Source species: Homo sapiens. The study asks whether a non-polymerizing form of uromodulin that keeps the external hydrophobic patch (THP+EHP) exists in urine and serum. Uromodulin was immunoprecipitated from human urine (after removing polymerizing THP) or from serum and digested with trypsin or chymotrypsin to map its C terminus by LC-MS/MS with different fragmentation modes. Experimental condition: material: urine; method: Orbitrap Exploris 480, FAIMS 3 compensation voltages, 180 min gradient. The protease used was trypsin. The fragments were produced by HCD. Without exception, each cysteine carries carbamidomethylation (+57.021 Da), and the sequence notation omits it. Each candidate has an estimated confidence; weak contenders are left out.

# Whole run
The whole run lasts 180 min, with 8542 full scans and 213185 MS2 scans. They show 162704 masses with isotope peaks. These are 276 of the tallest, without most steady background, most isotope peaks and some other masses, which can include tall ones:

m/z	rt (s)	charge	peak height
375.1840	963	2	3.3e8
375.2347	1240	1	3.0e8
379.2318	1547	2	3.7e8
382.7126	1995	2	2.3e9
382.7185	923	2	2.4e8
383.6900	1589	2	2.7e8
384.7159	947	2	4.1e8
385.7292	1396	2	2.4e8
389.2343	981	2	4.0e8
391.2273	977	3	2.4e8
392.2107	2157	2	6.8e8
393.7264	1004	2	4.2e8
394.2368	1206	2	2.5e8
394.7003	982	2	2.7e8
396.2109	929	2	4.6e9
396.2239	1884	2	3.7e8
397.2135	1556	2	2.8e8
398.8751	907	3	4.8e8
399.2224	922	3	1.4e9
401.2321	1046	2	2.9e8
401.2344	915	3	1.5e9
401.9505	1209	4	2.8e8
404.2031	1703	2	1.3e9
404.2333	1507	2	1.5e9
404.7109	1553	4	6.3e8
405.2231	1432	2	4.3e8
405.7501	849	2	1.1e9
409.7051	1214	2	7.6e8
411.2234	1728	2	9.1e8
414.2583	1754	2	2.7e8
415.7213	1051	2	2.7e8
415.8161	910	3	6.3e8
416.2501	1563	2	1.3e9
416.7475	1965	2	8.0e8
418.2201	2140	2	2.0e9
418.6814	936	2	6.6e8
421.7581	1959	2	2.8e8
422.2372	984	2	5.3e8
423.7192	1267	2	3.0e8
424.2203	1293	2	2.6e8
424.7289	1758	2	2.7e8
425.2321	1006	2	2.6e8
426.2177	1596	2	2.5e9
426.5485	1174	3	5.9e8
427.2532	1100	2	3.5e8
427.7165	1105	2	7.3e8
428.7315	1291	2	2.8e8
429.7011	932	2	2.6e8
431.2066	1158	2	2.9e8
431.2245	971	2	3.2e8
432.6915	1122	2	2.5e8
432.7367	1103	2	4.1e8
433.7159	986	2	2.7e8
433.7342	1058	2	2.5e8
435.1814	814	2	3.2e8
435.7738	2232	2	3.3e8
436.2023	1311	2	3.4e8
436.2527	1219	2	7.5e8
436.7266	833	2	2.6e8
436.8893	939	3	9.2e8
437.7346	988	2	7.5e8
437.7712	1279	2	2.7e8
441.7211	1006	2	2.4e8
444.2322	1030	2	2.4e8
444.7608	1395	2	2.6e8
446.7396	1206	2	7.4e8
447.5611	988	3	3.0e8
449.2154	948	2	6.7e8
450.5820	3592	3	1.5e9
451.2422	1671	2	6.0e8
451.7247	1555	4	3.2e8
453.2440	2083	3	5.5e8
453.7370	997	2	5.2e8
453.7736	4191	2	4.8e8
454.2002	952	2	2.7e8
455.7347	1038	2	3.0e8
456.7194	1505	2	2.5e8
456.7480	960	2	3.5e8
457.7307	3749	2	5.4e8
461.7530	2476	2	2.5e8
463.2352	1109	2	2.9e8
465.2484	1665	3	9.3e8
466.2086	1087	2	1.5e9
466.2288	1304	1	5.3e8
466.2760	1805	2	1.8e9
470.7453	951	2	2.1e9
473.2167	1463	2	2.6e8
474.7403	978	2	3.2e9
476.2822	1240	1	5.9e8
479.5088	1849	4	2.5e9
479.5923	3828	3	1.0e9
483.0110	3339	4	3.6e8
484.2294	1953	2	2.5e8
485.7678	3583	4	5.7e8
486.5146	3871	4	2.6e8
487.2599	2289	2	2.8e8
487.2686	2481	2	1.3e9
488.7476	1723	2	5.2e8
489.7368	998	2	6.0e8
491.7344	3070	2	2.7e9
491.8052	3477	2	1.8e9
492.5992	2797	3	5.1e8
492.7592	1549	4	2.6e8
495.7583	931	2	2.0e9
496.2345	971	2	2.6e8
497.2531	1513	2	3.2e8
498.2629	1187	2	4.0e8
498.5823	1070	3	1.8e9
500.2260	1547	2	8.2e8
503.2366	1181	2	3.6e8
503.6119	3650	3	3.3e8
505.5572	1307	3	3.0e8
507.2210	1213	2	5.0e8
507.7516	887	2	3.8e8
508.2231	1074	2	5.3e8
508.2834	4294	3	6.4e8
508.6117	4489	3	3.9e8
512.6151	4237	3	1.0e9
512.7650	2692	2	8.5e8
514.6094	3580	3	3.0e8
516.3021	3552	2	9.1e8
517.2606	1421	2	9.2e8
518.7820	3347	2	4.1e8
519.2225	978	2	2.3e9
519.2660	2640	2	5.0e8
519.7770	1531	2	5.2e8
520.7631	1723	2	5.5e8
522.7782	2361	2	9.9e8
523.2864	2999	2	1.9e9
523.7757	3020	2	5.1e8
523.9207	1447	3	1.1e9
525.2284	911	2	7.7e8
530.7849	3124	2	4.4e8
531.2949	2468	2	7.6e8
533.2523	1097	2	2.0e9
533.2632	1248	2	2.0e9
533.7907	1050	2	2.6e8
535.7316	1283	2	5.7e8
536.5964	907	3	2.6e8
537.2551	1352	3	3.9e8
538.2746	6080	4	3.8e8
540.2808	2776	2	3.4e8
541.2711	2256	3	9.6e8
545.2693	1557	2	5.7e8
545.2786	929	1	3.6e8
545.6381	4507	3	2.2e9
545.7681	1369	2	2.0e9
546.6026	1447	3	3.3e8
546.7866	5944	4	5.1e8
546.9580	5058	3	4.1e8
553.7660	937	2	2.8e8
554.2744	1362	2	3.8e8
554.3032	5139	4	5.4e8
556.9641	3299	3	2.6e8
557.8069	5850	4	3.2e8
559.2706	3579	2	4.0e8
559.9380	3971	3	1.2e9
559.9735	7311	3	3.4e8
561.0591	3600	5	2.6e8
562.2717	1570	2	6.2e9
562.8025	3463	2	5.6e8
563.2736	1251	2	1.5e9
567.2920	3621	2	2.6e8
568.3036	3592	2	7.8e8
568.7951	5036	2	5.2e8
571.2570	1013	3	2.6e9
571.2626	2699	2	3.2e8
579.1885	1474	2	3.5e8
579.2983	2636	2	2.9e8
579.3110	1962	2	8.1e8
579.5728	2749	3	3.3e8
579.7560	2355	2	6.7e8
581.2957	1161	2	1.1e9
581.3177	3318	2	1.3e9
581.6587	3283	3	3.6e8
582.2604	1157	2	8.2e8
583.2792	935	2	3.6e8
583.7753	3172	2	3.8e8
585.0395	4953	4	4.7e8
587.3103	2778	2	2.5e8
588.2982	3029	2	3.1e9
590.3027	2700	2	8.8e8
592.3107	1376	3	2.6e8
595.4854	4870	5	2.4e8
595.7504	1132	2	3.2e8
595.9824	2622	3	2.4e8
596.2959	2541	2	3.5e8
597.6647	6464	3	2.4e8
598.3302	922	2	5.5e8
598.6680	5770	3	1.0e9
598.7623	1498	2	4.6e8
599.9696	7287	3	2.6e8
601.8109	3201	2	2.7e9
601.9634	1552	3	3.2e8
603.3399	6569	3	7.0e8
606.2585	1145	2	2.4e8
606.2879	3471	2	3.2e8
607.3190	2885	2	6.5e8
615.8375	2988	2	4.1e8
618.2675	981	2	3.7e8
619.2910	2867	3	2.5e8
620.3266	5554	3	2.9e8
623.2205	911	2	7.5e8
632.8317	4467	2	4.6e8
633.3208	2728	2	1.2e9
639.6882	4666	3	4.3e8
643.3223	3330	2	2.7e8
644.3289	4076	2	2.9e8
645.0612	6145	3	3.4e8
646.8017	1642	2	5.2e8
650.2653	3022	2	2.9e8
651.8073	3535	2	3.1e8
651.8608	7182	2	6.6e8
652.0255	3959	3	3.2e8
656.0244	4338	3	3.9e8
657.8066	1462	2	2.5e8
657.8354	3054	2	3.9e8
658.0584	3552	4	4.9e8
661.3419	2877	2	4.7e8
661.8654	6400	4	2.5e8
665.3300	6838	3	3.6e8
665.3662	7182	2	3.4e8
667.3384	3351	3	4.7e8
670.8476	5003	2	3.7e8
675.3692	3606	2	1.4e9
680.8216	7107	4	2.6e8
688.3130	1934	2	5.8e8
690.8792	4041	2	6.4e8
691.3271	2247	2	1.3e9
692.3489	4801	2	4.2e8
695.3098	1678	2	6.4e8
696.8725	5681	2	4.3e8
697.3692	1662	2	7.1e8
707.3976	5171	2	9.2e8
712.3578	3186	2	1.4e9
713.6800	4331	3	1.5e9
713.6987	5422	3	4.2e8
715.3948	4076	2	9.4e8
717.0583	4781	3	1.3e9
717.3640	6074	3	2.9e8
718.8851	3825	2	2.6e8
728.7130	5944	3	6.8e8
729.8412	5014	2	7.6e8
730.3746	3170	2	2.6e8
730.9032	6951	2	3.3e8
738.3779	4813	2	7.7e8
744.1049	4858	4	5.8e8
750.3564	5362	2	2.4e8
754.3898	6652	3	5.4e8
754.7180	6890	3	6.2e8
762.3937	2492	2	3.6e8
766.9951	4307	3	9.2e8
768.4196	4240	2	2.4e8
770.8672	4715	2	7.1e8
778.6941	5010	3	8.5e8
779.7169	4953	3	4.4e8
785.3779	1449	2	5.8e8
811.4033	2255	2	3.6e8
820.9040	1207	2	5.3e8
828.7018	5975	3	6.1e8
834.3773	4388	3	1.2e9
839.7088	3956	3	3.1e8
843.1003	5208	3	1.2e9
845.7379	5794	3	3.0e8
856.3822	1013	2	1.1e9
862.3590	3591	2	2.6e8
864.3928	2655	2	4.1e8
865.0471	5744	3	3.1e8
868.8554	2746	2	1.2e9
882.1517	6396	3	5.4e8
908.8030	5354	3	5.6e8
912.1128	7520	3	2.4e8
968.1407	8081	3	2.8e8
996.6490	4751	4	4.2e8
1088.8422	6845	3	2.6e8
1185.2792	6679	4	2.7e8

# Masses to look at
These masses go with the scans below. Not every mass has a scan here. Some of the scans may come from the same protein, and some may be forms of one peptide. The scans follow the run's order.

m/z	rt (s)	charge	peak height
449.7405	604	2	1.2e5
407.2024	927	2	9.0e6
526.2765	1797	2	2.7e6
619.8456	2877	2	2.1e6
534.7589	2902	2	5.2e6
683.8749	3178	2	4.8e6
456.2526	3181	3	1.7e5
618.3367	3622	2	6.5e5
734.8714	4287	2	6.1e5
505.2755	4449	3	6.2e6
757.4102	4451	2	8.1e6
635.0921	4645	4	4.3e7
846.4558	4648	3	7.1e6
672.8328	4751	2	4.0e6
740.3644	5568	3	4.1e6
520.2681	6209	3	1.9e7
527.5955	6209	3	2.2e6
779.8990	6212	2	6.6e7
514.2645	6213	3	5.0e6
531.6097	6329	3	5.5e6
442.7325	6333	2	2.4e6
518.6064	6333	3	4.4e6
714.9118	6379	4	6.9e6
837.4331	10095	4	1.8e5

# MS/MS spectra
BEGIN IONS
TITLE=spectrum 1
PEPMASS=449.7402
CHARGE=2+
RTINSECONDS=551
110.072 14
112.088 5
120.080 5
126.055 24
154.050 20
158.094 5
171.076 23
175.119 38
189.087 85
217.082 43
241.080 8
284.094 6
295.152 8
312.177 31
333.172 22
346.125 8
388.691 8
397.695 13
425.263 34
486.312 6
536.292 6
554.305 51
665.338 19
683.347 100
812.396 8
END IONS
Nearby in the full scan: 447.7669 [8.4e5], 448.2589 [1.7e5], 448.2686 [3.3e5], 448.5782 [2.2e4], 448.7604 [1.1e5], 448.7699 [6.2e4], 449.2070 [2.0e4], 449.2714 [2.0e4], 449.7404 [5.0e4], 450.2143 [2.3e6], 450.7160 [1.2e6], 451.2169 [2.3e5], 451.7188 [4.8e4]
Peptide: SEKELHR (0.99)
From: Plasma serine protease inhibitor (SERPINA5, P05154)
Peak identities: 175.119 (y_1), 312.177 (y_2), 425.263 (y_3), 554.305 (y_4), 217.082 (b_2), 158.094 (y_1-NH3), 295.152 (y_2-NH3), 536.292 (y_4-H2O), 189.087 (a_2), 110.072 (immonium H), 112.088 (immonium R-NH3)

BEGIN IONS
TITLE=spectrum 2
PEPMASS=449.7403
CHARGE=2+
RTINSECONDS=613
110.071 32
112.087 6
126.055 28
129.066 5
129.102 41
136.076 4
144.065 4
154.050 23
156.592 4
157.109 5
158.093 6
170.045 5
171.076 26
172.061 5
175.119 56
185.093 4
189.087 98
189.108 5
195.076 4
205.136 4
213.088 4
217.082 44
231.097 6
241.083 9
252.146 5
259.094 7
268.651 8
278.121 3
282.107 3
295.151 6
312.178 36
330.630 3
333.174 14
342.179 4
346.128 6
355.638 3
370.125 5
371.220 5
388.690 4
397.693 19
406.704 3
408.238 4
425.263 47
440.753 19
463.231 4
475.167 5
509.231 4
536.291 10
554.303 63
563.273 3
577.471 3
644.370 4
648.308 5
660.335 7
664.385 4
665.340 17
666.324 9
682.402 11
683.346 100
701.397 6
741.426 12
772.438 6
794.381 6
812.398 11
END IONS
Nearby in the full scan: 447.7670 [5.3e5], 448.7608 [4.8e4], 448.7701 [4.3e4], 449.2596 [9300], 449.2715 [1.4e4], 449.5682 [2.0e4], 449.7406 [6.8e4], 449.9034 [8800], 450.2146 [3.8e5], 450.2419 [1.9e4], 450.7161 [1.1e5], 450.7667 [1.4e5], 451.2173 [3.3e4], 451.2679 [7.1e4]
Same precursor as scan 1. Recurring here: scan 1's b_2, y_1, y_2, y_3 and y_4.
Peptide: SEKELHR (0.98)
From: Plasma serine protease inhibitor (SERPINA5, P05154)
Peak identities: 175.119 (y_1), 312.178 (y_2), 425.263 (y_3), 554.303 (y_4), 682.402 (y_5), 217.082 (b_2), 157.109 (y_1-H2O), 158.093 (y_1-NH3), 295.151 (y_2-NH3), 408.238 (y_3-NH3), 536.291 (y_4-H2O), 268.651 (y_4-H2O++), 664.385 (y_5-H2O), 189.087 (a_2), 110.071 (immonium H), 112.087 (immonium R-NH3)

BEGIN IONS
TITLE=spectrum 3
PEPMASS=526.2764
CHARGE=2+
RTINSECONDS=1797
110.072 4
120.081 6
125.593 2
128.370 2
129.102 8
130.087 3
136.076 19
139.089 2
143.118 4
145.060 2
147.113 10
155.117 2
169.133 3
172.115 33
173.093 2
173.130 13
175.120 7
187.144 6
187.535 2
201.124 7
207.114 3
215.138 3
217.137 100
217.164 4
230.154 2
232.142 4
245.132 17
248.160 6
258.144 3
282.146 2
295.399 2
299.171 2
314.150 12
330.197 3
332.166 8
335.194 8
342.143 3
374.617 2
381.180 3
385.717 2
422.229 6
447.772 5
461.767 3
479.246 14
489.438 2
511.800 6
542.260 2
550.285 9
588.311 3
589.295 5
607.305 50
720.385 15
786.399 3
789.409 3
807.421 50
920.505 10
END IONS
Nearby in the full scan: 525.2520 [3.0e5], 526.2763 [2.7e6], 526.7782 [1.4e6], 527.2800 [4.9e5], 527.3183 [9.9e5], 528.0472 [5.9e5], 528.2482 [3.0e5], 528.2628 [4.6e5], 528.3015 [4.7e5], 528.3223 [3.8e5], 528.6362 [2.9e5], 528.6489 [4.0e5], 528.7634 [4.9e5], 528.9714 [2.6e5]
Peptide: MLSLGAGSSTK (0.99)
From: Plasma serine protease inhibitor (SERPINA5, P05154)
Peak identities: 147.113 (y_1), 248.160 (y_2), 335.194 (y_3), 422.229 (y_4), 479.246 (y_5), 550.285 (y_6), 607.305 (y_7), 720.385 (y_8), 807.421 (y_9), 920.505 (y_10), 245.132 (b_2), 332.166 (b_3), 129.102 (y_1-H2O), 130.087 (y_1-NH3), 589.295 (y_7-H2O), 789.409 (y_9-H2O), 314.150 (b_3-H2O), 217.137 (a_2), 145.060 (int GS), 173.130 (int LS-CO), 201.124 (int LS), 258.144 (int SLG), 299.171 (int LGAG)

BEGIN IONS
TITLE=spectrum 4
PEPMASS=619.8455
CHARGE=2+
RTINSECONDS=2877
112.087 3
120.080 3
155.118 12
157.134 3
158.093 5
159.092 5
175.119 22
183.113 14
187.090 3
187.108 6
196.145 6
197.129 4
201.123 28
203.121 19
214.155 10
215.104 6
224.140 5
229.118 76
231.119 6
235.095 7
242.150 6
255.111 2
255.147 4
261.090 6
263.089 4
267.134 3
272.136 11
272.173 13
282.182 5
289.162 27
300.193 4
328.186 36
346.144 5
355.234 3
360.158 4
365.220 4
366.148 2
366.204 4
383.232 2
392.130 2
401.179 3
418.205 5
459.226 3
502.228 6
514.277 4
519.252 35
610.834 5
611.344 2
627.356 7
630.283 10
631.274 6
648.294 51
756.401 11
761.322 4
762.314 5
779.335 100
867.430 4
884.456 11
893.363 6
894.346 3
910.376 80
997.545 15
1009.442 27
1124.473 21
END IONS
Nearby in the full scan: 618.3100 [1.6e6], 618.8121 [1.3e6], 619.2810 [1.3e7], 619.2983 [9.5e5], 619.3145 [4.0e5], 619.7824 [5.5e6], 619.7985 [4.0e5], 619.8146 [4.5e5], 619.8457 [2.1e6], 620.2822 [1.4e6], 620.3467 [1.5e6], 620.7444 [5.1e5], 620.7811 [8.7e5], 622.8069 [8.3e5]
Peptide: QLLQELNQPR (0.99)
From: Plasma serine protease inhibitor (SERPINA5, P05154)
Peak identities: 175.119 (y_1), 272.173 (y_2), 514.277 (y_4), 627.356 (y_5), 756.401 (y_6), 884.456 (y_7), 997.545 (y_8), 242.150 (b_2), 355.234 (b_3), 158.093 (y_1-NH3), 255.147 (y_2-NH3), 867.430 (y_7-NH3), 224.140 (b_2-H2O), 214.155 (a_2), 610.834 (parent-H2O++), 611.344 (parent-NH3++), 112.087 (immonium R-NH3)

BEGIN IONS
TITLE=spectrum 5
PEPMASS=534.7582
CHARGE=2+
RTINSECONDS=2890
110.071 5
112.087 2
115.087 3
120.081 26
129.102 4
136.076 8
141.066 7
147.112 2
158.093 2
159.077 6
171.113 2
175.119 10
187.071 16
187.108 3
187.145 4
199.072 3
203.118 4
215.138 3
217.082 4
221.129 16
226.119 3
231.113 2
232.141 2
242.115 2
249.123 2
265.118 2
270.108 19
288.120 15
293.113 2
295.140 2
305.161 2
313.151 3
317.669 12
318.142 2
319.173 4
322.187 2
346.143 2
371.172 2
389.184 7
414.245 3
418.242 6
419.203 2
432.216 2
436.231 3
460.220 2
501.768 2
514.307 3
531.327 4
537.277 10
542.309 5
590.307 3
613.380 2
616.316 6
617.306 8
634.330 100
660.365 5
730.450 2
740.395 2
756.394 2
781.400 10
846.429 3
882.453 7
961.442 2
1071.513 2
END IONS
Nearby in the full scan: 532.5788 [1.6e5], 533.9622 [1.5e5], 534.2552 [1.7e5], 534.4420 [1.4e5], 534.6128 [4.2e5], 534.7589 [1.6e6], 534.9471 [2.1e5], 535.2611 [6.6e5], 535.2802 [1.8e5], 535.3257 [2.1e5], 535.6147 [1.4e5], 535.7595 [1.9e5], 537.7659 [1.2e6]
Peptide: ADTFPTNFR (0.99)
From: Plasma serine protease inhibitor (SERPINA5, P05154)
Peak identities: 175.119 (y_1), 322.187 (y_2), 436.231 (y_3), 537.277 (y_4), 634.330 (y_5), 317.669 (y_5++), 781.400 (y_6), 882.453 (y_7), 187.071 (b_2), 288.120 (b_3), 158.093 (y_1-NH3), 305.161 (y_2-NH3), 419.203 (y_3-NH3), 616.316 (y_5-H2O), 617.306 (y_5-NH3), 270.108 (b_3-H2O), 159.077 (a_2), 199.072 (int DT-H2O), 217.082 (int DT), 221.129 (int TF-CO), 231.113 (int TF-H2O), 249.123 (int TF), 295.140 (int PTN-H2O), 313.151 (int PTN), 460.220 (int FPTN), 112.087 (immonium R-NH3), 120.081 (immonium F)

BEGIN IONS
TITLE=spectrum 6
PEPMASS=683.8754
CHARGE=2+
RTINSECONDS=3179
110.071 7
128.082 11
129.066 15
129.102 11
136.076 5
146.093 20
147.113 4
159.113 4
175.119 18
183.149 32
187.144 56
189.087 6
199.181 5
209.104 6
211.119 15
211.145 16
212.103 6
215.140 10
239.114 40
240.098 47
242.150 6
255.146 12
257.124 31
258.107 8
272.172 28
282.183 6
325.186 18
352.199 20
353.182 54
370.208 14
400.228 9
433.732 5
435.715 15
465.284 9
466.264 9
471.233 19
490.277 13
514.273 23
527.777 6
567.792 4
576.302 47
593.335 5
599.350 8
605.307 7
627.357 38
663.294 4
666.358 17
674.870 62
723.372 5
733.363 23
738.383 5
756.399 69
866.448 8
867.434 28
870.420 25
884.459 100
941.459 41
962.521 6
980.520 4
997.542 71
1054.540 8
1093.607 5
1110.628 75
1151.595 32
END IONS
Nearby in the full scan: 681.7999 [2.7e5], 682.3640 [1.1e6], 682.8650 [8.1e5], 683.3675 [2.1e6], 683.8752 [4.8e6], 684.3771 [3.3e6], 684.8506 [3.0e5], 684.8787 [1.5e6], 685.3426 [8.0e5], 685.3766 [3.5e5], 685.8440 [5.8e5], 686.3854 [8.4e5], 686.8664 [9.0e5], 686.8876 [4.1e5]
Compared with scan 4, the neutral mass is about 128.06 Da heavier. Shared peaks include scan 4's y_1, y_2, y_4, y_5, y_6, y_7 and y_8. Shifted by that mass: that scan's b_2 to 370.208 (b_3 here).
Peptide: QQLLQELNQPR (0.99)
From: Plasma serine protease inhibitor (SERPINA5, P05154)
Peak identities: 175.119 (y_1), 272.172 (y_2), 400.228 (y_3), 514.273 (y_4), 627.357 (y_5), 756.399 (y_6), 884.459 (y_7), 997.542 (y_8), 1110.628 (y_9), 257.124 (b_2), 370.208 (b_3), 255.146 (y_2-NH3), 738.383 (y_6-H2O), 866.448 (y_7-H2O), 867.434 (y_7-NH3), 433.732 (y_7-H2O++), 980.520 (y_8-NH3), 1093.607 (y_9-NH3), 239.114 (b_2-H2O), 240.098 (b_2-NH3), 352.199 (b_3-H2O), 353.182 (b_3-NH3), 465.284 (b_4-H2O), 466.264 (b_4-NH3), 593.335 (b_5-H2O), 723.372 (b_6-NH3), 674.870 (parent-H2O++), 242.150 (int QL), 258.107 (int QE)

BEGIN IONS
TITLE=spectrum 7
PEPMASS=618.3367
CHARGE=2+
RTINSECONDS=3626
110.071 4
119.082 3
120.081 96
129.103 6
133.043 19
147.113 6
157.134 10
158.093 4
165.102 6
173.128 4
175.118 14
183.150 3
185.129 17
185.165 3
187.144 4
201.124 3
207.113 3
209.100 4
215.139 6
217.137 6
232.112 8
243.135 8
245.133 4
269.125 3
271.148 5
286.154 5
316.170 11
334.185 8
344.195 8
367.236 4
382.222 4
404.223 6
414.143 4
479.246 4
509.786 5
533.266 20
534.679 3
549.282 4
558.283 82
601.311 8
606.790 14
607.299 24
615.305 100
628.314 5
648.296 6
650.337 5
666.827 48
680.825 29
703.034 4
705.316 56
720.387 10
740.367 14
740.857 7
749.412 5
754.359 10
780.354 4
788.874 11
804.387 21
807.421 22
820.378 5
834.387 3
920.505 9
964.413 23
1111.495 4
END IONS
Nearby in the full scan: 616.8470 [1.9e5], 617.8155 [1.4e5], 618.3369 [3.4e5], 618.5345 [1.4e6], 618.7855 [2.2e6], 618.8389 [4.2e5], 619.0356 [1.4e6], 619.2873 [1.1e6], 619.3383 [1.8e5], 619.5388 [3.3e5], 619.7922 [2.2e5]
Against scan 3, the neutral mass is about 184.12 Da heavier. The peaks in common include scan 3's y_1, y_5, y_7, y_8, y_9 and y_10.
Peptide: LAMLSLGAGSSTK (0.95)
From: Plasma serine protease inhibitor (SERPINA5, P05154)
Peak identities: 147.113 (y_1), 479.246 (y_5), 607.299 (y_7), 720.387 (y_8), 807.421 (y_9), 920.505 (y_10), 185.129 (b_2), 316.170 (b_3), 129.103 (y_1-H2O), 157.134 (a_2)

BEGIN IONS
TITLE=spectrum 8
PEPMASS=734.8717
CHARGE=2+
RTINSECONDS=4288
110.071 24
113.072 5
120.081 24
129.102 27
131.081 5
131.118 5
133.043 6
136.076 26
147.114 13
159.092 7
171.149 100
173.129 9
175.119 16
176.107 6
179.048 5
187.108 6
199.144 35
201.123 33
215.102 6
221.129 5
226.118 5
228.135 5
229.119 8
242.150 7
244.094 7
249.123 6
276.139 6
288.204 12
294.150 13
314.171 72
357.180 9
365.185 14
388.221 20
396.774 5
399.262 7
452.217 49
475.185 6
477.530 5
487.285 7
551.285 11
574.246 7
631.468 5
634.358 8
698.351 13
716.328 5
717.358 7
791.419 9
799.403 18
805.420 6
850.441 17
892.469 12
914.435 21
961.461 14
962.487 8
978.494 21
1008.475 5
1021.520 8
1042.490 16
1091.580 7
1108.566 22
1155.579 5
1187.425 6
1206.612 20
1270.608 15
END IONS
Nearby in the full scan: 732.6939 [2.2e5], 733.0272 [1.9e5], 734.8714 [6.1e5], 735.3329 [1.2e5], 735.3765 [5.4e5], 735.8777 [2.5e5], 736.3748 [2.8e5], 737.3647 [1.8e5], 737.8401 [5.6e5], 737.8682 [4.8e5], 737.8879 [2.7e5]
Peptide: VVDLQDTFVSAM[Oxidation]K (0.99)
From: Plasma serine protease inhibitor (SERPINA5, P05154)
Peak identities: 147.114 (y_1), 294.150 (y_2), 365.185 (y_3), 452.217 (y_4), 551.285 (y_5), 698.351 (y_6), 799.403 (y_7), 914.435 (y_8), 1042.490 (y_9), 1155.579 (y_10), 1270.608 (y_11), 199.144 (b_2), 314.171 (b_3), 129.102 (y_1-H2O), 276.139 (y_2-H2O), 388.221 (y_4-CH4SO), 487.285 (y_5-CH4SO), 634.358 (y_6-CH4SO), 978.494 (y_9-CH4SO), 1091.580 (y_10-CH4SO), 171.149 (a_2), 187.108 (int VS), 201.123 (int DL-CO), 215.102 (int VD), 221.129 (int TF-CO), 229.119 (int DL), 242.150 (int LQ), 244.094 (int QD), 249.123 (int TF), 357.180 (int DLQ), 120.081 (immonium F)

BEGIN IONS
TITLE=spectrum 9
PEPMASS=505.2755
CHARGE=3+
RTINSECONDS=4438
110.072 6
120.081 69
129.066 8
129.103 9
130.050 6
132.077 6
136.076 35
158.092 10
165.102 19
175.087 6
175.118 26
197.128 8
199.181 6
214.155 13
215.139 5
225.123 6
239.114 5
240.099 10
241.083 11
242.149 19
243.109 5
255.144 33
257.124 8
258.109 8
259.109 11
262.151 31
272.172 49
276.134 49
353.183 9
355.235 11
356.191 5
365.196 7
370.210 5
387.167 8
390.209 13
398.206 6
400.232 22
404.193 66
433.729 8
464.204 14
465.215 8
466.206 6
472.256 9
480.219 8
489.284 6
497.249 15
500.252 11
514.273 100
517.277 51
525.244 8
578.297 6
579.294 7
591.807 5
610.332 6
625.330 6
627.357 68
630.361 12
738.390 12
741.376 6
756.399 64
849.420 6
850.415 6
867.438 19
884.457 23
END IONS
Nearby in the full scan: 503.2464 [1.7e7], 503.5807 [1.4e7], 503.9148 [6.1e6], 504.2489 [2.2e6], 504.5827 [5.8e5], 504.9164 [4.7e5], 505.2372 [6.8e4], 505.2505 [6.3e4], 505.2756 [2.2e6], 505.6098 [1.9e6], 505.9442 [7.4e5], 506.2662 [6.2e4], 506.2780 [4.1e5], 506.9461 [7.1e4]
Compared with scan 6, this peptide measures about 147.07 Da heavier. The peaks in common include that scan's y_1, y_2, y_3, y_4, y_5, y_6 and y_7. Shifted by that mass: scan 6's b_2 to 404.193 (b_3 here), b_3 to 517.277 (b_4 here).
Peptide: FQQLLQELNQPR (0.99)
From: Plasma serine protease inhibitor (SERPINA5, P05154)
Peak identities: 175.118 (y_1), 272.172 (y_2), 400.232 (y_3), 514.273 (y_4), 627.357 (y_5), 756.399 (y_6), 884.457 (y_7), 276.134 (b_2), 404.193 (b_3), 517.277 (b_4), 630.361 (b_5), 158.092 (y_1-NH3), 255.144 (y_2-NH3), 497.249 (y_4-NH3), 610.332 (y_5-NH3), 738.390 (y_6-H2O), 867.438 (y_7-NH3), 433.729 (y_7-H2O++), 259.109 (b_2-NH3), 387.167 (b_3-NH3), 500.252 (b_4-NH3), 489.284 (a_4), 214.155 (int QL-CO), 240.099 (int QE-H2O), 242.149 (int QL), 243.109 (int NQ), 257.124 (int QQ), 258.109 (int QE), 355.235 (int QLL), 356.191 (int LNQ), 370.210 (int QQL), 120.081 (immonium F)

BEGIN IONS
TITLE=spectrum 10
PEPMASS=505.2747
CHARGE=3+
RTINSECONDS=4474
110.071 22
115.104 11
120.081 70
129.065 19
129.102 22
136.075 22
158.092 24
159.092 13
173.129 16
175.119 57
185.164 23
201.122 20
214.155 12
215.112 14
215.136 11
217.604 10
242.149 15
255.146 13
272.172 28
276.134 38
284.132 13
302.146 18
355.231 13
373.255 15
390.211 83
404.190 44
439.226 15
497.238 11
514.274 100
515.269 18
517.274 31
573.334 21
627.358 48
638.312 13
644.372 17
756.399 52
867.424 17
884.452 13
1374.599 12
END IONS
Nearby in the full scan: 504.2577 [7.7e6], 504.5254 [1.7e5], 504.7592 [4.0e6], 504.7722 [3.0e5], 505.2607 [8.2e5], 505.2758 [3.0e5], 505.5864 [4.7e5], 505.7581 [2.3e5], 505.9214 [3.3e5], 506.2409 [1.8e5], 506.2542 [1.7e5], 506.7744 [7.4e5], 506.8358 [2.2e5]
Same precursor as scan 9. Shared peaks include scan 9's b_3, b_4, y_1, y_2, y_4, y_5, y_6 and y_7.
Peptide: FQQLLQELNQPR (0.99)
From: Plasma serine protease inhibitor (SERPINA5, P05154)
Peak identities: 175.119 (y_1), 272.172 (y_2), 514.274 (y_4), 627.358 (y_5), 756.399 (y_6), 884.452 (y_7), 276.134 (b_2), 404.190 (b_3), 517.274 (b_4), 158.092 (y_1-NH3), 255.146 (y_2-NH3), 867.424 (y_7-NH3), 214.155 (int QL-CO), 242.149 (int QL), 355.231 (int QLL), 120.081 (immonium F)

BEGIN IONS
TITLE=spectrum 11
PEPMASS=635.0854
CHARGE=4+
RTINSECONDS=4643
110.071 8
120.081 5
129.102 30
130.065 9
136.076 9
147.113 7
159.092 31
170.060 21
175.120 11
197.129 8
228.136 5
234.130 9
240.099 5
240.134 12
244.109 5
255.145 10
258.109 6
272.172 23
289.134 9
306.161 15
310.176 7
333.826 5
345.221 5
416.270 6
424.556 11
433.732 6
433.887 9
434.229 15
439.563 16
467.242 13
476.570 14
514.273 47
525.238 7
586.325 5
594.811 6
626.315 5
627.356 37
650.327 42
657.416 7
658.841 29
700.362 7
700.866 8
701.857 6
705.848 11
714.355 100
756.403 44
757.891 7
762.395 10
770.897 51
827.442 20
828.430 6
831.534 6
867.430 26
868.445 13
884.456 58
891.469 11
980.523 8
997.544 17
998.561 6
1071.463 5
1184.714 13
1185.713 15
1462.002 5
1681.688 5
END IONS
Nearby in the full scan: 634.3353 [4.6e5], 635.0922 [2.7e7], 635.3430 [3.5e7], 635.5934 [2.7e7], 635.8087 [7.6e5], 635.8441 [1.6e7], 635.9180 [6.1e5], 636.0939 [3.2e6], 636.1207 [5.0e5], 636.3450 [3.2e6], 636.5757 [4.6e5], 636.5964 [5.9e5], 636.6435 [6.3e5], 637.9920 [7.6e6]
Compared with scan 9, this peptide measures about 1023.51 Da heavier. The peaks in common include scan 9's y_1, y_2, y_4, y_5, y_6 and y_7.
Peptide: SSEKELHRGFQQLLQELNQPR (0.90)
From: Plasma serine protease inhibitor (SERPINA5, P05154)
Peak identities: 175.120 (y_1), 272.172 (y_2), 514.273 (y_4), 627.356 (y_5), 756.403 (y_6), 884.456 (y_7), 997.544 (y_8), 650.327 (b_11++), 433.887 (b_11+++), 714.355 (b_12++), 476.570 (b_12+++), 770.897 (b_13++), 827.442 (b_14++), 891.469 (b_15++), 255.145 (y_2-NH3), 867.430 (y_7-NH3), 433.732 (y_7-H2O++), 980.523 (y_8-NH3), 705.848 (b_12-NH3++), 228.136 (int LN), 240.099 (int QE-H2O), 258.109 (int QE), 110.071 (immonium H), 120.081 (immonium F)

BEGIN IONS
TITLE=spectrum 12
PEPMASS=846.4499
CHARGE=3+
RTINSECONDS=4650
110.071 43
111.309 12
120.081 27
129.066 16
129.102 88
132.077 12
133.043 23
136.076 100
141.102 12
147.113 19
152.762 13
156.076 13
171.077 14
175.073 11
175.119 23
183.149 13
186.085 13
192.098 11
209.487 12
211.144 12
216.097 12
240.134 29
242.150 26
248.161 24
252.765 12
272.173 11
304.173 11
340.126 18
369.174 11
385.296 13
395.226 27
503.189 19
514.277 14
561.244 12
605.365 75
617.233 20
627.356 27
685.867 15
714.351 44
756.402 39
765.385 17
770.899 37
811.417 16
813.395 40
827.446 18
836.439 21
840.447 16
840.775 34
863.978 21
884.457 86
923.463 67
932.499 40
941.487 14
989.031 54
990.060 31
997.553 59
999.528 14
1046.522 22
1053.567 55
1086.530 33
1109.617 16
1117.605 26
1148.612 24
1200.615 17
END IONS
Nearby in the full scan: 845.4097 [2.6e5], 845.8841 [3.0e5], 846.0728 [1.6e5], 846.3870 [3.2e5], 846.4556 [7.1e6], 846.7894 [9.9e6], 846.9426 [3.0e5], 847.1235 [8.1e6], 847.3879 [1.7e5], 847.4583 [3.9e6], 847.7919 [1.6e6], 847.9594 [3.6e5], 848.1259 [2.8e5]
Same neutral mass as scan 11, at another charge and at about the same time. Recurring here: scan 11's b_14++, y_1, y_2, y_4, y_5, y_6, y_7 and y_8.
Peptide: SSEKELHRGFQQLLQELNQPR (0.90)
From: Plasma serine protease inhibitor (SERPINA5, P05154)
Peak identities: 175.119 (y_1), 272.173 (y_2), 514.277 (y_4), 627.356 (y_5), 756.402 (y_6), 884.457 (y_7), 997.553 (y_8), 863.978 (y_14++), 932.499 (y_15++), 989.031 (y_16++), 1053.567 (y_17++), 1117.605 (y_18++), 175.073 (b_2), 561.244 (b_5), 714.351 (b_12++), 770.899 (b_13++), 827.446 (b_14++), 840.447 (parent-H2O+++), 840.775 (parent-NH3+++), 242.150 (int QL), 110.071 (immonium H), 120.081 (immonium F)

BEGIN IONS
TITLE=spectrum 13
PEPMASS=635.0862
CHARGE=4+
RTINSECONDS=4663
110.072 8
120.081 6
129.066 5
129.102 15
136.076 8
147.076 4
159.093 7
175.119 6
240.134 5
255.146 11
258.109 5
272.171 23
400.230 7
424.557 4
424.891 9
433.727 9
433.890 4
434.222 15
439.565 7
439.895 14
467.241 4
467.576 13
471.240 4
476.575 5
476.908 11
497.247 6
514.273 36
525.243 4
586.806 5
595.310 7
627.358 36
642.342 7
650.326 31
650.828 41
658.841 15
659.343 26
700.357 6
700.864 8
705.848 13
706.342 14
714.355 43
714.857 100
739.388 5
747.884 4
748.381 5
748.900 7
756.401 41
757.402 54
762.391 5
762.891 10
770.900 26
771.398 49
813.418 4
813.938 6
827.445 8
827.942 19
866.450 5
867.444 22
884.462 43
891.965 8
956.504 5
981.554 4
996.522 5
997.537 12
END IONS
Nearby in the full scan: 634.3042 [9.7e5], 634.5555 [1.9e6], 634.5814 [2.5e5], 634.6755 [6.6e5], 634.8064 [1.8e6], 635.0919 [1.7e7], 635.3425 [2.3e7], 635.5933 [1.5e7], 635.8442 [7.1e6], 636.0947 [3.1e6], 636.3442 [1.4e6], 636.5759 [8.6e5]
Same precursor as scan 11 and at about the same time. Shared peaks include that scan's b_14++, y_1, y_2, y_4, y_5, y_6, y_7 and y_8.
Peptide: SSEKELHRGFQQLLQELNQPR (0.99)
From: Plasma serine protease inhibitor (SERPINA5, P05154)
Peak identities: 175.119 (y_1), 272.171 (y_2), 400.230 (y_3), 514.273 (y_4), 627.358 (y_5), 756.401 (y_6), 884.462 (y_7), 997.537 (y_8), 757.402 (y_12++), 650.326 (b_11++), 433.890 (b_11+++), 714.355 (b_12++), 476.575 (b_12+++), 770.900 (b_13++), 827.445 (b_14++), 255.146 (y_2-NH3), 497.247 (y_4-NH3), 866.450 (y_7-H2O), 867.444 (y_7-NH3), 433.727 (y_7-H2O++), 434.222 (y_7-NH3++), 748.900 (y_12-NH3++), 705.848 (b_12-NH3++), 762.391 (b_13-NH3++), 147.076 (a_2), 258.109 (int QE), 110.072 (immonium H), 120.081 (immonium F), 650.828 (b_11++ isotope)

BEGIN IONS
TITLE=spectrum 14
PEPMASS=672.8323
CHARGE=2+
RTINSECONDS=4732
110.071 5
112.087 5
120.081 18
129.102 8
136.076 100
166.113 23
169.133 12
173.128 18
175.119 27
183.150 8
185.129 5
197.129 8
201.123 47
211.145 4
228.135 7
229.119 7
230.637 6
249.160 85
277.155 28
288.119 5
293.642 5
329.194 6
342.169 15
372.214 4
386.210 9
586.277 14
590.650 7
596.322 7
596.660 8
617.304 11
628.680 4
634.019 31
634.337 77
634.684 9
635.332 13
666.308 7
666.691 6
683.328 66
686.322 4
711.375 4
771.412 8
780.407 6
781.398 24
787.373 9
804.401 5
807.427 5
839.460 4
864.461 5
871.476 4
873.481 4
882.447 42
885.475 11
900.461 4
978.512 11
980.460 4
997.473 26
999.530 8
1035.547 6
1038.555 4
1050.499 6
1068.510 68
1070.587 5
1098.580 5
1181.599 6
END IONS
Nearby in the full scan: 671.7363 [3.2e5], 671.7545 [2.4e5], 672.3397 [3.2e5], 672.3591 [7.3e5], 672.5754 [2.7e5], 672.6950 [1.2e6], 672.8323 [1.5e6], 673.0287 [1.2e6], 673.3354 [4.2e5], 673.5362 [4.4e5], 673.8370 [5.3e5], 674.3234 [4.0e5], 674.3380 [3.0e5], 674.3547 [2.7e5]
Compared with scan 5, this peptide measures about 276.15 Da heavier. Recurring here: that scan's y_1, y_5, y_6 and y_7.
Peptide: YLADTFPTNFR (0.99)
From: Plasma serine protease inhibitor (SERPINA5, P05154)
Peak identities: 175.119 (y_1), 634.337 (y_5), 781.398 (y_6), 882.447 (y_7), 997.473 (y_8), 1068.510 (y_9), 1181.599 (y_10), 277.155 (b_2), 617.304 (y_5-NH3), 1050.499 (y_9-H2O), 249.160 (a_2), 185.129 (int LA), 288.119 (int ADT), 112.087 (immonium R-NH3), 120.081 (immonium F), 136.076 (immonium Y)

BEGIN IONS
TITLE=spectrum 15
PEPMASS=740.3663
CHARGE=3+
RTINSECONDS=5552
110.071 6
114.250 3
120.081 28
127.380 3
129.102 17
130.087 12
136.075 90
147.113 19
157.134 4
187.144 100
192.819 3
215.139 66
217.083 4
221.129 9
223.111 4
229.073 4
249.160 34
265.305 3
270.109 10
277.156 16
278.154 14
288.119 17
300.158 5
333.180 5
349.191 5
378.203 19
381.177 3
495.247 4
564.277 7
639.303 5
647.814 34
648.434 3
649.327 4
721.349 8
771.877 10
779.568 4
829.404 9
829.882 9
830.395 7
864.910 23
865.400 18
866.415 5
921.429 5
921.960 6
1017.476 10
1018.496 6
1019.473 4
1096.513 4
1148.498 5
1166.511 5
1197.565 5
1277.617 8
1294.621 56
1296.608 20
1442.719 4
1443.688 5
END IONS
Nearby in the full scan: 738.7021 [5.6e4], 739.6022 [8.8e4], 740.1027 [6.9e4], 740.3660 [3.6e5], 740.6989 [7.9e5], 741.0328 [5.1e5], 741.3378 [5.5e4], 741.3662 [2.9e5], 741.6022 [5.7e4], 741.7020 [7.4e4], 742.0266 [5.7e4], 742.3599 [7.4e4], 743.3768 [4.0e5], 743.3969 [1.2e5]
Peptide: TLYLADTFPTNFRDSAGAMK (0.99)
From: Plasma serine protease inhibitor (SERPINA5, P05154)
Peak identities: 147.113 (y_1), 278.154 (y_2), 349.191 (y_3), 564.277 (y_6), 1096.513 (y_10), 1197.565 (y_11), 1294.621 (y_12), 647.814 (y_12++), 721.349 (y_13++), 771.877 (y_14++), 864.910 (y_16++), 215.139 (b_2), 378.203 (b_3), 129.102 (y_1-H2O), 130.087 (y_1-NH3), 639.303 (y_12-NH3++), 187.144 (a_2), 217.083 (int DT), 249.160 (int LY-CO), 270.109 (int ADT-H2O), 277.156 (int LY), 288.119 (int ADT), 300.158 (int LAD), 120.081 (immonium F), 136.075 (immonium Y)

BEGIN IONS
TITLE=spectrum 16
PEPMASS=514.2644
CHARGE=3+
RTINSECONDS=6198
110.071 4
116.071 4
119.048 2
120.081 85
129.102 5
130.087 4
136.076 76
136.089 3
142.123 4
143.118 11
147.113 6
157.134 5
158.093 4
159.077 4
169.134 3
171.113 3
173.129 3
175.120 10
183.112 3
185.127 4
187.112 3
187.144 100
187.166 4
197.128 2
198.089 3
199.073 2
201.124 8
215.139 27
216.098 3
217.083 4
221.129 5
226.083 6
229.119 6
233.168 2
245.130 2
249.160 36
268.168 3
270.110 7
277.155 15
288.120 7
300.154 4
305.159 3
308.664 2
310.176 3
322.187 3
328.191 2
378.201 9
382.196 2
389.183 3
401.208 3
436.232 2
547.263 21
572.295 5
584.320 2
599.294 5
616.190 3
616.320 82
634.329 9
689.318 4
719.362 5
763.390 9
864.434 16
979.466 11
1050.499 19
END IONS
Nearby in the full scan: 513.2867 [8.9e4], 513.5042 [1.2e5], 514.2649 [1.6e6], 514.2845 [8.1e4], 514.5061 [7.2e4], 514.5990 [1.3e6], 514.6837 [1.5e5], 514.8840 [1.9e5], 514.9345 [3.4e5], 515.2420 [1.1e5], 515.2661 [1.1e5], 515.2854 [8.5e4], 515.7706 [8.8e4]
Against scan 5, this peptide measures about 472.27 Da heavier. Shared peaks include scan 5's y_1, y_2 and y_3.
Peptide: TLYLADTFPT[Dehydrated]NFR (0.90)
From: Plasma serine protease inhibitor (SERPINA5, P05154)
Peak identities: 175.120 (y_1), 322.187 (y_2), 436.232 (y_3), 616.320 (y_5), 308.664 (y_5++), 763.390 (y_6), 382.196 (y_6++), 864.434 (y_7), 979.466 (y_8), 1050.499 (y_9), 215.139 (b_2), 378.201 (b_3), 158.093 (y_1-NH3), 305.159 (y_2-NH3), 599.294 (y_5-NH3), 300.154 (y_5-NH3++), 197.128 (b_2-H2O), 187.144 (a_2), 157.134 (int LA-CO), 185.127 (int LA), 198.089 (int T[Dehydrated]N), 199.073 (int DT-H2O), 217.083 (int DT), 245.130 (int FP), 249.160 (int LY-CO), 270.110 (int ADT-H2O), 277.155 (int LY), 288.120 (int ADT), 120.081 (immonium F), 136.076 (immonium Y)

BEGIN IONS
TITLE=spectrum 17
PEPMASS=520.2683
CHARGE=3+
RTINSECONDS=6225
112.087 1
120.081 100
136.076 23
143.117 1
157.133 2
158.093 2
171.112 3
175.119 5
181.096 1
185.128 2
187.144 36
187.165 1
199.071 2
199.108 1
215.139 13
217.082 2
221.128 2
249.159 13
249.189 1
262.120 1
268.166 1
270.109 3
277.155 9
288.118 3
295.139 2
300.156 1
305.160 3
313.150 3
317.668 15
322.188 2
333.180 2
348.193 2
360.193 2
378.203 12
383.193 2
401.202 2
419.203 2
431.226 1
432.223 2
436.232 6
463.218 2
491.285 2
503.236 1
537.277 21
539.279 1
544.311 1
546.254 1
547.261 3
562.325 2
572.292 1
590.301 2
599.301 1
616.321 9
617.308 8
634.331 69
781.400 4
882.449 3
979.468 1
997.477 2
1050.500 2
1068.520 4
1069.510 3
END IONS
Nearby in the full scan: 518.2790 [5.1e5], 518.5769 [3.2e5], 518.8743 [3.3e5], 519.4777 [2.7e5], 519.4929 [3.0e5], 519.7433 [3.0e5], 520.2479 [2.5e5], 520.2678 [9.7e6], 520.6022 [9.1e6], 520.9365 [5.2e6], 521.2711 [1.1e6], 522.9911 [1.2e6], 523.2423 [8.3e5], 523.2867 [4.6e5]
Against scan 16, this peptide measures about 18.01 Da heavier. Shared peaks include that scan's b_2, b_3, y_1, y_2 and y_3. Shifted by that mass, divided by the ion's charge: scan 16's y_5 to 634.331, y_5++ to 317.668, y_6 to 781.400, y_7 to 882.449, y_8 to 997.477.
Peptide: TLYLADTFPTNFR (0.99)
From: Plasma serine protease inhibitor (SERPINA5, P05154)
Peak identities: 175.119 (y_1), 322.188 (y_2), 436.232 (y_3), 537.277 (y_4), 634.331 (y_5), 317.668 (y_5++), 781.400 (y_6), 882.449 (y_7), 997.477 (y_8), 1068.520 (y_9), 215.139 (b_2), 378.203 (b_3), 491.285 (b_4), 562.325 (b_5), 158.093 (y_1-NH3), 305.160 (y_2-NH3), 419.203 (y_3-NH3), 616.321 (y_5-H2O), 617.308 (y_5-NH3), 979.468 (y_8-H2O), 1050.500 (y_9-H2O), 360.193 (b_3-H2O), 544.311 (b_5-H2O), 187.144 (a_2), 157.133 (int LA-CO), 171.112 (int PT-CO), 181.096 (int PT-H2O), 185.128 (int LA), 199.071 (int DT-H2O), 199.108 (int PT), 217.082 (int DT), 249.159 (int LY-CO), 262.120 (int NF), 270.109 (int ADT-H2O), 277.155 (int LY), 288.118 (int ADT), 295.139 (int PTN-H2O), 300.156 (int LAD), 313.150 (int PTN), 348.193 (int YLA), 401.202 (int LADT), 463.218 (int YLAD), 112.087 (immonium R-NH3), 120.081 (immonium F), 136.076 (immonium Y)

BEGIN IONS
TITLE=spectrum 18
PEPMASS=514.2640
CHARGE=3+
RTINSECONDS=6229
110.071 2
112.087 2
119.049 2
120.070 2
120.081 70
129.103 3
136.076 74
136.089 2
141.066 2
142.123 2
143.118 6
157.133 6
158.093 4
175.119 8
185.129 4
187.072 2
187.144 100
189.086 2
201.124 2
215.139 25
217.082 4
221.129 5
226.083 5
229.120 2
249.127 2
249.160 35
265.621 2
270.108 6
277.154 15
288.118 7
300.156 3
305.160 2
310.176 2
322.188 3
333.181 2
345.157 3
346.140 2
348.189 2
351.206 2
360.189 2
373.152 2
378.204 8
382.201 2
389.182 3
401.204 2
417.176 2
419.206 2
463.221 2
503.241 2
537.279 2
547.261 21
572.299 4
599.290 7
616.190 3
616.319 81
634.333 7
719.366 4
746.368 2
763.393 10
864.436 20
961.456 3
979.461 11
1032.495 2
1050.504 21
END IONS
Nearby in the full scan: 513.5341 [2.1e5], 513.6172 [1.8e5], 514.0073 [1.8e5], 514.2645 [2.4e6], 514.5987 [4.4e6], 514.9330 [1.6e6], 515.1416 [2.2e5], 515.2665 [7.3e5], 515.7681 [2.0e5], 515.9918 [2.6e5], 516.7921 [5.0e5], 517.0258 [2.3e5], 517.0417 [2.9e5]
The same neutral mass and time as scan 16, whose b_3, y_2, y_5, y_6, y_6++, y_7, y_8 and y_9 recur. So this is probably the same peptide, although on its own this scan gives no match.
Peptide: not identified

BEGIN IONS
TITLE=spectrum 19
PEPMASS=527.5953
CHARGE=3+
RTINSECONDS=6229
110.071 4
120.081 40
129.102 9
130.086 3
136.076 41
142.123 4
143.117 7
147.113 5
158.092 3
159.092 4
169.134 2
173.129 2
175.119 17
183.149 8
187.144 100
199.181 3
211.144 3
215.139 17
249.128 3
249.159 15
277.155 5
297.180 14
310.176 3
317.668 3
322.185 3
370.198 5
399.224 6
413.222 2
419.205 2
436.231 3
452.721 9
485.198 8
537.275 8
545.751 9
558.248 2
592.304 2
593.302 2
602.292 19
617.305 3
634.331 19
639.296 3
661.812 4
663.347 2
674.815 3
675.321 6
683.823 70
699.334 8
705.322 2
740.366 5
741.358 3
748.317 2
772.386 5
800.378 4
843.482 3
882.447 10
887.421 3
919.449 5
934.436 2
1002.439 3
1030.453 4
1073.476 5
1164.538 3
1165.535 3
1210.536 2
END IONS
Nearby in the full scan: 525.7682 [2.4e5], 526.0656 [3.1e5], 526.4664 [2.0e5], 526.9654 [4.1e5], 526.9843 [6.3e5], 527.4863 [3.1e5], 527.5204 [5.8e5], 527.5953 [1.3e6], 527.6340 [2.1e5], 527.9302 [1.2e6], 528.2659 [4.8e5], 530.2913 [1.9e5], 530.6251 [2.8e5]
Compared with scan 17, the neutral mass is about 21.98 Da heavier. Shared peaks include that scan's b_2, y_1, y_2, y_3, y_4, y_5, y_5++ and y_7.
Peptide: TLYLADTFPTNFR, carrying a sodium ion in place of a proton (+21.982 Da) at an undetermined site (0.90)
From: Plasma serine protease inhibitor (SERPINA5, P05154)
Peak identities: 175.119 (y_1), 322.185 (y_2), 436.231 (y_3), 537.275 (y_4), 634.331 (y_5), 317.668 (y_5++), 882.447 (y_7), 545.751 (y_9++), 602.292 (y_10++), 683.823 (y_11++), 740.366 (y_12++), 215.139 (b_2), 699.334 (b_6), 800.378 (b_7), 158.092 (y_1-NH3), 419.205 (y_3-NH3), 617.305 (y_5-NH3), 1002.439 (y_8-NH3), 1073.476 (y_9-NH3), 674.815 (y_11-H2O++), 187.144 (a_2), 772.386 (a_7), 249.159 (int LY-CO), 277.155 (int LY), 485.198 (int YLAD[Cation:Na]), 120.081 (immonium F), 136.076 (immonium Y)

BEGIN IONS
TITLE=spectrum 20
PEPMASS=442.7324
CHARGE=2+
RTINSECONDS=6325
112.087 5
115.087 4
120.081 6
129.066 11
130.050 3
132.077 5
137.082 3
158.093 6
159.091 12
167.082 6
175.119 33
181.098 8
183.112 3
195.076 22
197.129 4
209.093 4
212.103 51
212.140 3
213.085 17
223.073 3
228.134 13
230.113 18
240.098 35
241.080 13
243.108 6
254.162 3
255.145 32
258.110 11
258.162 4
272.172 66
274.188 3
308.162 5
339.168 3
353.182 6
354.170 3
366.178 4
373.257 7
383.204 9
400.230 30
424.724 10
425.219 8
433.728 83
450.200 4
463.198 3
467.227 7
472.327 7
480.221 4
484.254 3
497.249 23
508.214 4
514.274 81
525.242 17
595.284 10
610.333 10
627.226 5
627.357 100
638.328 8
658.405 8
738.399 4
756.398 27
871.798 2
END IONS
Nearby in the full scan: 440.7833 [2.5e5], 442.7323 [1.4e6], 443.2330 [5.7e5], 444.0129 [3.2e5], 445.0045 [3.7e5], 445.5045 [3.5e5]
Compared with scan 4, this peptide measures about 354.23 Da lighter. Shared peaks include that scan's y_1, y_2, y_4, y_5 and y_6.
Peptide: QELNQPR (0.99)
From: Plasma serine protease inhibitor (SERPINA5, P05154)
Peak identities: 175.119 (y_1), 272.172 (y_2), 400.230 (y_3), 514.274 (y_4), 627.357 (y_5), 756.398 (y_6), 258.110 (b_2), 158.093 (y_1-NH3), 254.162 (y_2-H2O), 255.145 (y_2-NH3), 383.204 (y_3-NH3), 497.249 (y_4-NH3), 610.333 (y_5-NH3), 240.098 (b_2-H2O), 241.080 (b_2-NH3), 353.182 (b_3-H2O), 354.170 (b_3-NH3), 467.227 (b_4-H2O), 595.284 (b_5-H2O), 230.113 (a_2), 433.728 (parent-H2O++), 228.134 (int LN), 243.108 (int NQ), 112.087 (immonium R-NH3)

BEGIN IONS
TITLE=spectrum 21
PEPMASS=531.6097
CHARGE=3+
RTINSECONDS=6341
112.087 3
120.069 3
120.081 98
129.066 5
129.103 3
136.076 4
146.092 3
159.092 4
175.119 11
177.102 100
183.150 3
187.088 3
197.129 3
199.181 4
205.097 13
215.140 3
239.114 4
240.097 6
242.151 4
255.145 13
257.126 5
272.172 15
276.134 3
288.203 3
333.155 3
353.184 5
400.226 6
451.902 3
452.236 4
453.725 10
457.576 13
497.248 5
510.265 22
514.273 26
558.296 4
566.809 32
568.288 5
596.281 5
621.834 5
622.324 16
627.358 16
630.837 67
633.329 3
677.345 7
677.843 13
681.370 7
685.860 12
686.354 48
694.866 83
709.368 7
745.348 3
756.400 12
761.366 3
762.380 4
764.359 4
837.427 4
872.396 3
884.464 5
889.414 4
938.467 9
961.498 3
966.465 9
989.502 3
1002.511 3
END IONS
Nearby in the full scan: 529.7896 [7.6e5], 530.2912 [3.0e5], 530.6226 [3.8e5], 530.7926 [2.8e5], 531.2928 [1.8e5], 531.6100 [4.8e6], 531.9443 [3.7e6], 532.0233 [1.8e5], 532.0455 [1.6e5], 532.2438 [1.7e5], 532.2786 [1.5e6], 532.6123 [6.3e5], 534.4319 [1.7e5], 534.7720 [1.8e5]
Peptide: no peptide assigned

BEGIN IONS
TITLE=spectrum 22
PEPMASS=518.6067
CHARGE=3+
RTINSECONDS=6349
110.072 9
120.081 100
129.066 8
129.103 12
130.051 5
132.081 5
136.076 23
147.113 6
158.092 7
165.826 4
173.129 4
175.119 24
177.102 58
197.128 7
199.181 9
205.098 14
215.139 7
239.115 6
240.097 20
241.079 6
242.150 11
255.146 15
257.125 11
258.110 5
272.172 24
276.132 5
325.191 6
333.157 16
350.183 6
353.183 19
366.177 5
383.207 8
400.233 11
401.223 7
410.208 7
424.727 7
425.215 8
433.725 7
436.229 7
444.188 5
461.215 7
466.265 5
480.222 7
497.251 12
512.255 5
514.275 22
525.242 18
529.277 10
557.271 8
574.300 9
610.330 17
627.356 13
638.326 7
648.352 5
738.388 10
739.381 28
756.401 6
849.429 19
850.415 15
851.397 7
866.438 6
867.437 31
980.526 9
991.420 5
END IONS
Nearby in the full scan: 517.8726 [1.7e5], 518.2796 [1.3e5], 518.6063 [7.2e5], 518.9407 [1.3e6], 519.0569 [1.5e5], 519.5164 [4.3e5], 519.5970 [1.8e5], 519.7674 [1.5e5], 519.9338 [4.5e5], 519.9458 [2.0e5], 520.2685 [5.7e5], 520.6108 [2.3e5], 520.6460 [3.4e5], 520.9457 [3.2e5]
Peptide: no reliable match

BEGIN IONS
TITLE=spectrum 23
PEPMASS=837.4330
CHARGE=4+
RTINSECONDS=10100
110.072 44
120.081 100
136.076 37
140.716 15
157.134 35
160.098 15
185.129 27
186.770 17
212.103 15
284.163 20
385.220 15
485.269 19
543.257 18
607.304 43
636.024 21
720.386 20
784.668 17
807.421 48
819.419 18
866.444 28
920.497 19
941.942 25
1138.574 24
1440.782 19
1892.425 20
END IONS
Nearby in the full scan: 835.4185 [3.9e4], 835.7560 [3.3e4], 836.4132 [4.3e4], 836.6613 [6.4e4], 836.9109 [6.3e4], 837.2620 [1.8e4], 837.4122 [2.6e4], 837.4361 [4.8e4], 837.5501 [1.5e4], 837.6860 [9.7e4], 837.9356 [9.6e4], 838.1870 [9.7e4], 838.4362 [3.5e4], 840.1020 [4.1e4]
Compared with scan 7, the neutral mass is about 2111.04 Da heavier. The peaks in common include that scan's y_7, y_8, y_9 and y_10.
Peptide: ALASAAPSQSIFFSPVSISM[Oxidation]SLAM[Oxidation]LSLGAGSSTK (0.60)
From: Plasma serine protease inhibitor (SERPINA5, P05154), if the peptide is right
Peak identities: 607.304 (y_7), 720.386 (y_8), 807.421 (y_9), 920.497 (y_10), 1138.574 (y_12), 185.129 (b_2), 485.269 (b_6), 866.444 (b_10-H2O), 157.134 (a_2), 120.081 (immonium F)

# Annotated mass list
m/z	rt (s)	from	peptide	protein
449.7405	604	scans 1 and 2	SEKELHR	SERPINA5
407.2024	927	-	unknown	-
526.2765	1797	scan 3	MLSLGAGSSTK	SERPINA5
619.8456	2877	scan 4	QLLQELNQPR	SERPINA5
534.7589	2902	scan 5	ADTFPTNFR	SERPINA5
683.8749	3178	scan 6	QQLLQELNQPR	SERPINA5
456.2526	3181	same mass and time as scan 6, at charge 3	QQLLQELNQPR	SERPINA5
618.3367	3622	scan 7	LAMLSLGAGSSTK	SERPINA5
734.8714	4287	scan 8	VVDLQDTFVSAM[Oxidation]K	SERPINA5
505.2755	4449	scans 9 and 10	FQQLLQELNQPR	SERPINA5
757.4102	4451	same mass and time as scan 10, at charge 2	FQQLLQELNQPR	SERPINA5
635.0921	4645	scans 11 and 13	SSEKELHRGFQQLLQELNQPR	SERPINA5
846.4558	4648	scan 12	SSEKELHRGFQQLLQELNQPR	SERPINA5
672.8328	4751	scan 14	YLADTFPTNFR	SERPINA5
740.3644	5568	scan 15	TLYLADTFPTNFRDSAGAMK	SERPINA5
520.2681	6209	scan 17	TLYLADTFPTNFR	SERPINA5
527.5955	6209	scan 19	TLYLADTFPTNFR and a sodium ion in place of a proton (+21.982 Da), position not fixed by the fragments	SERPINA5
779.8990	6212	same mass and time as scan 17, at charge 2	TLYLADTFPTNFR	SERPINA5
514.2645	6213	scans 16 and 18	TLYLADTFPT[Dehydrated]NFR	SERPINA5
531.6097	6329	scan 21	unknown	-
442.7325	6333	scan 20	QELNQPR	SERPINA5
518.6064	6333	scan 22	unknown	-
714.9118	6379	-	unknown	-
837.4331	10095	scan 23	ALASAAPSQSIFFSPVSISM[Oxidation]SLAM[Oxidation]LSLGAGSSTK (uncertain)	SERPINA5, if the peptide is right

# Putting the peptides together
- Scans 1, 2, 3, 4, 5, 6, 7, 8, 9, 10, 11, 12, 13, 14, 15, 16, 17, 19 and 20: 13 peptides of Plasma serine protease inhibitor (SERPINA5, P05154). These scans cover residues 76-88, 102-122 and 138-170 of its 406 residues. Scan 23 may belong here too.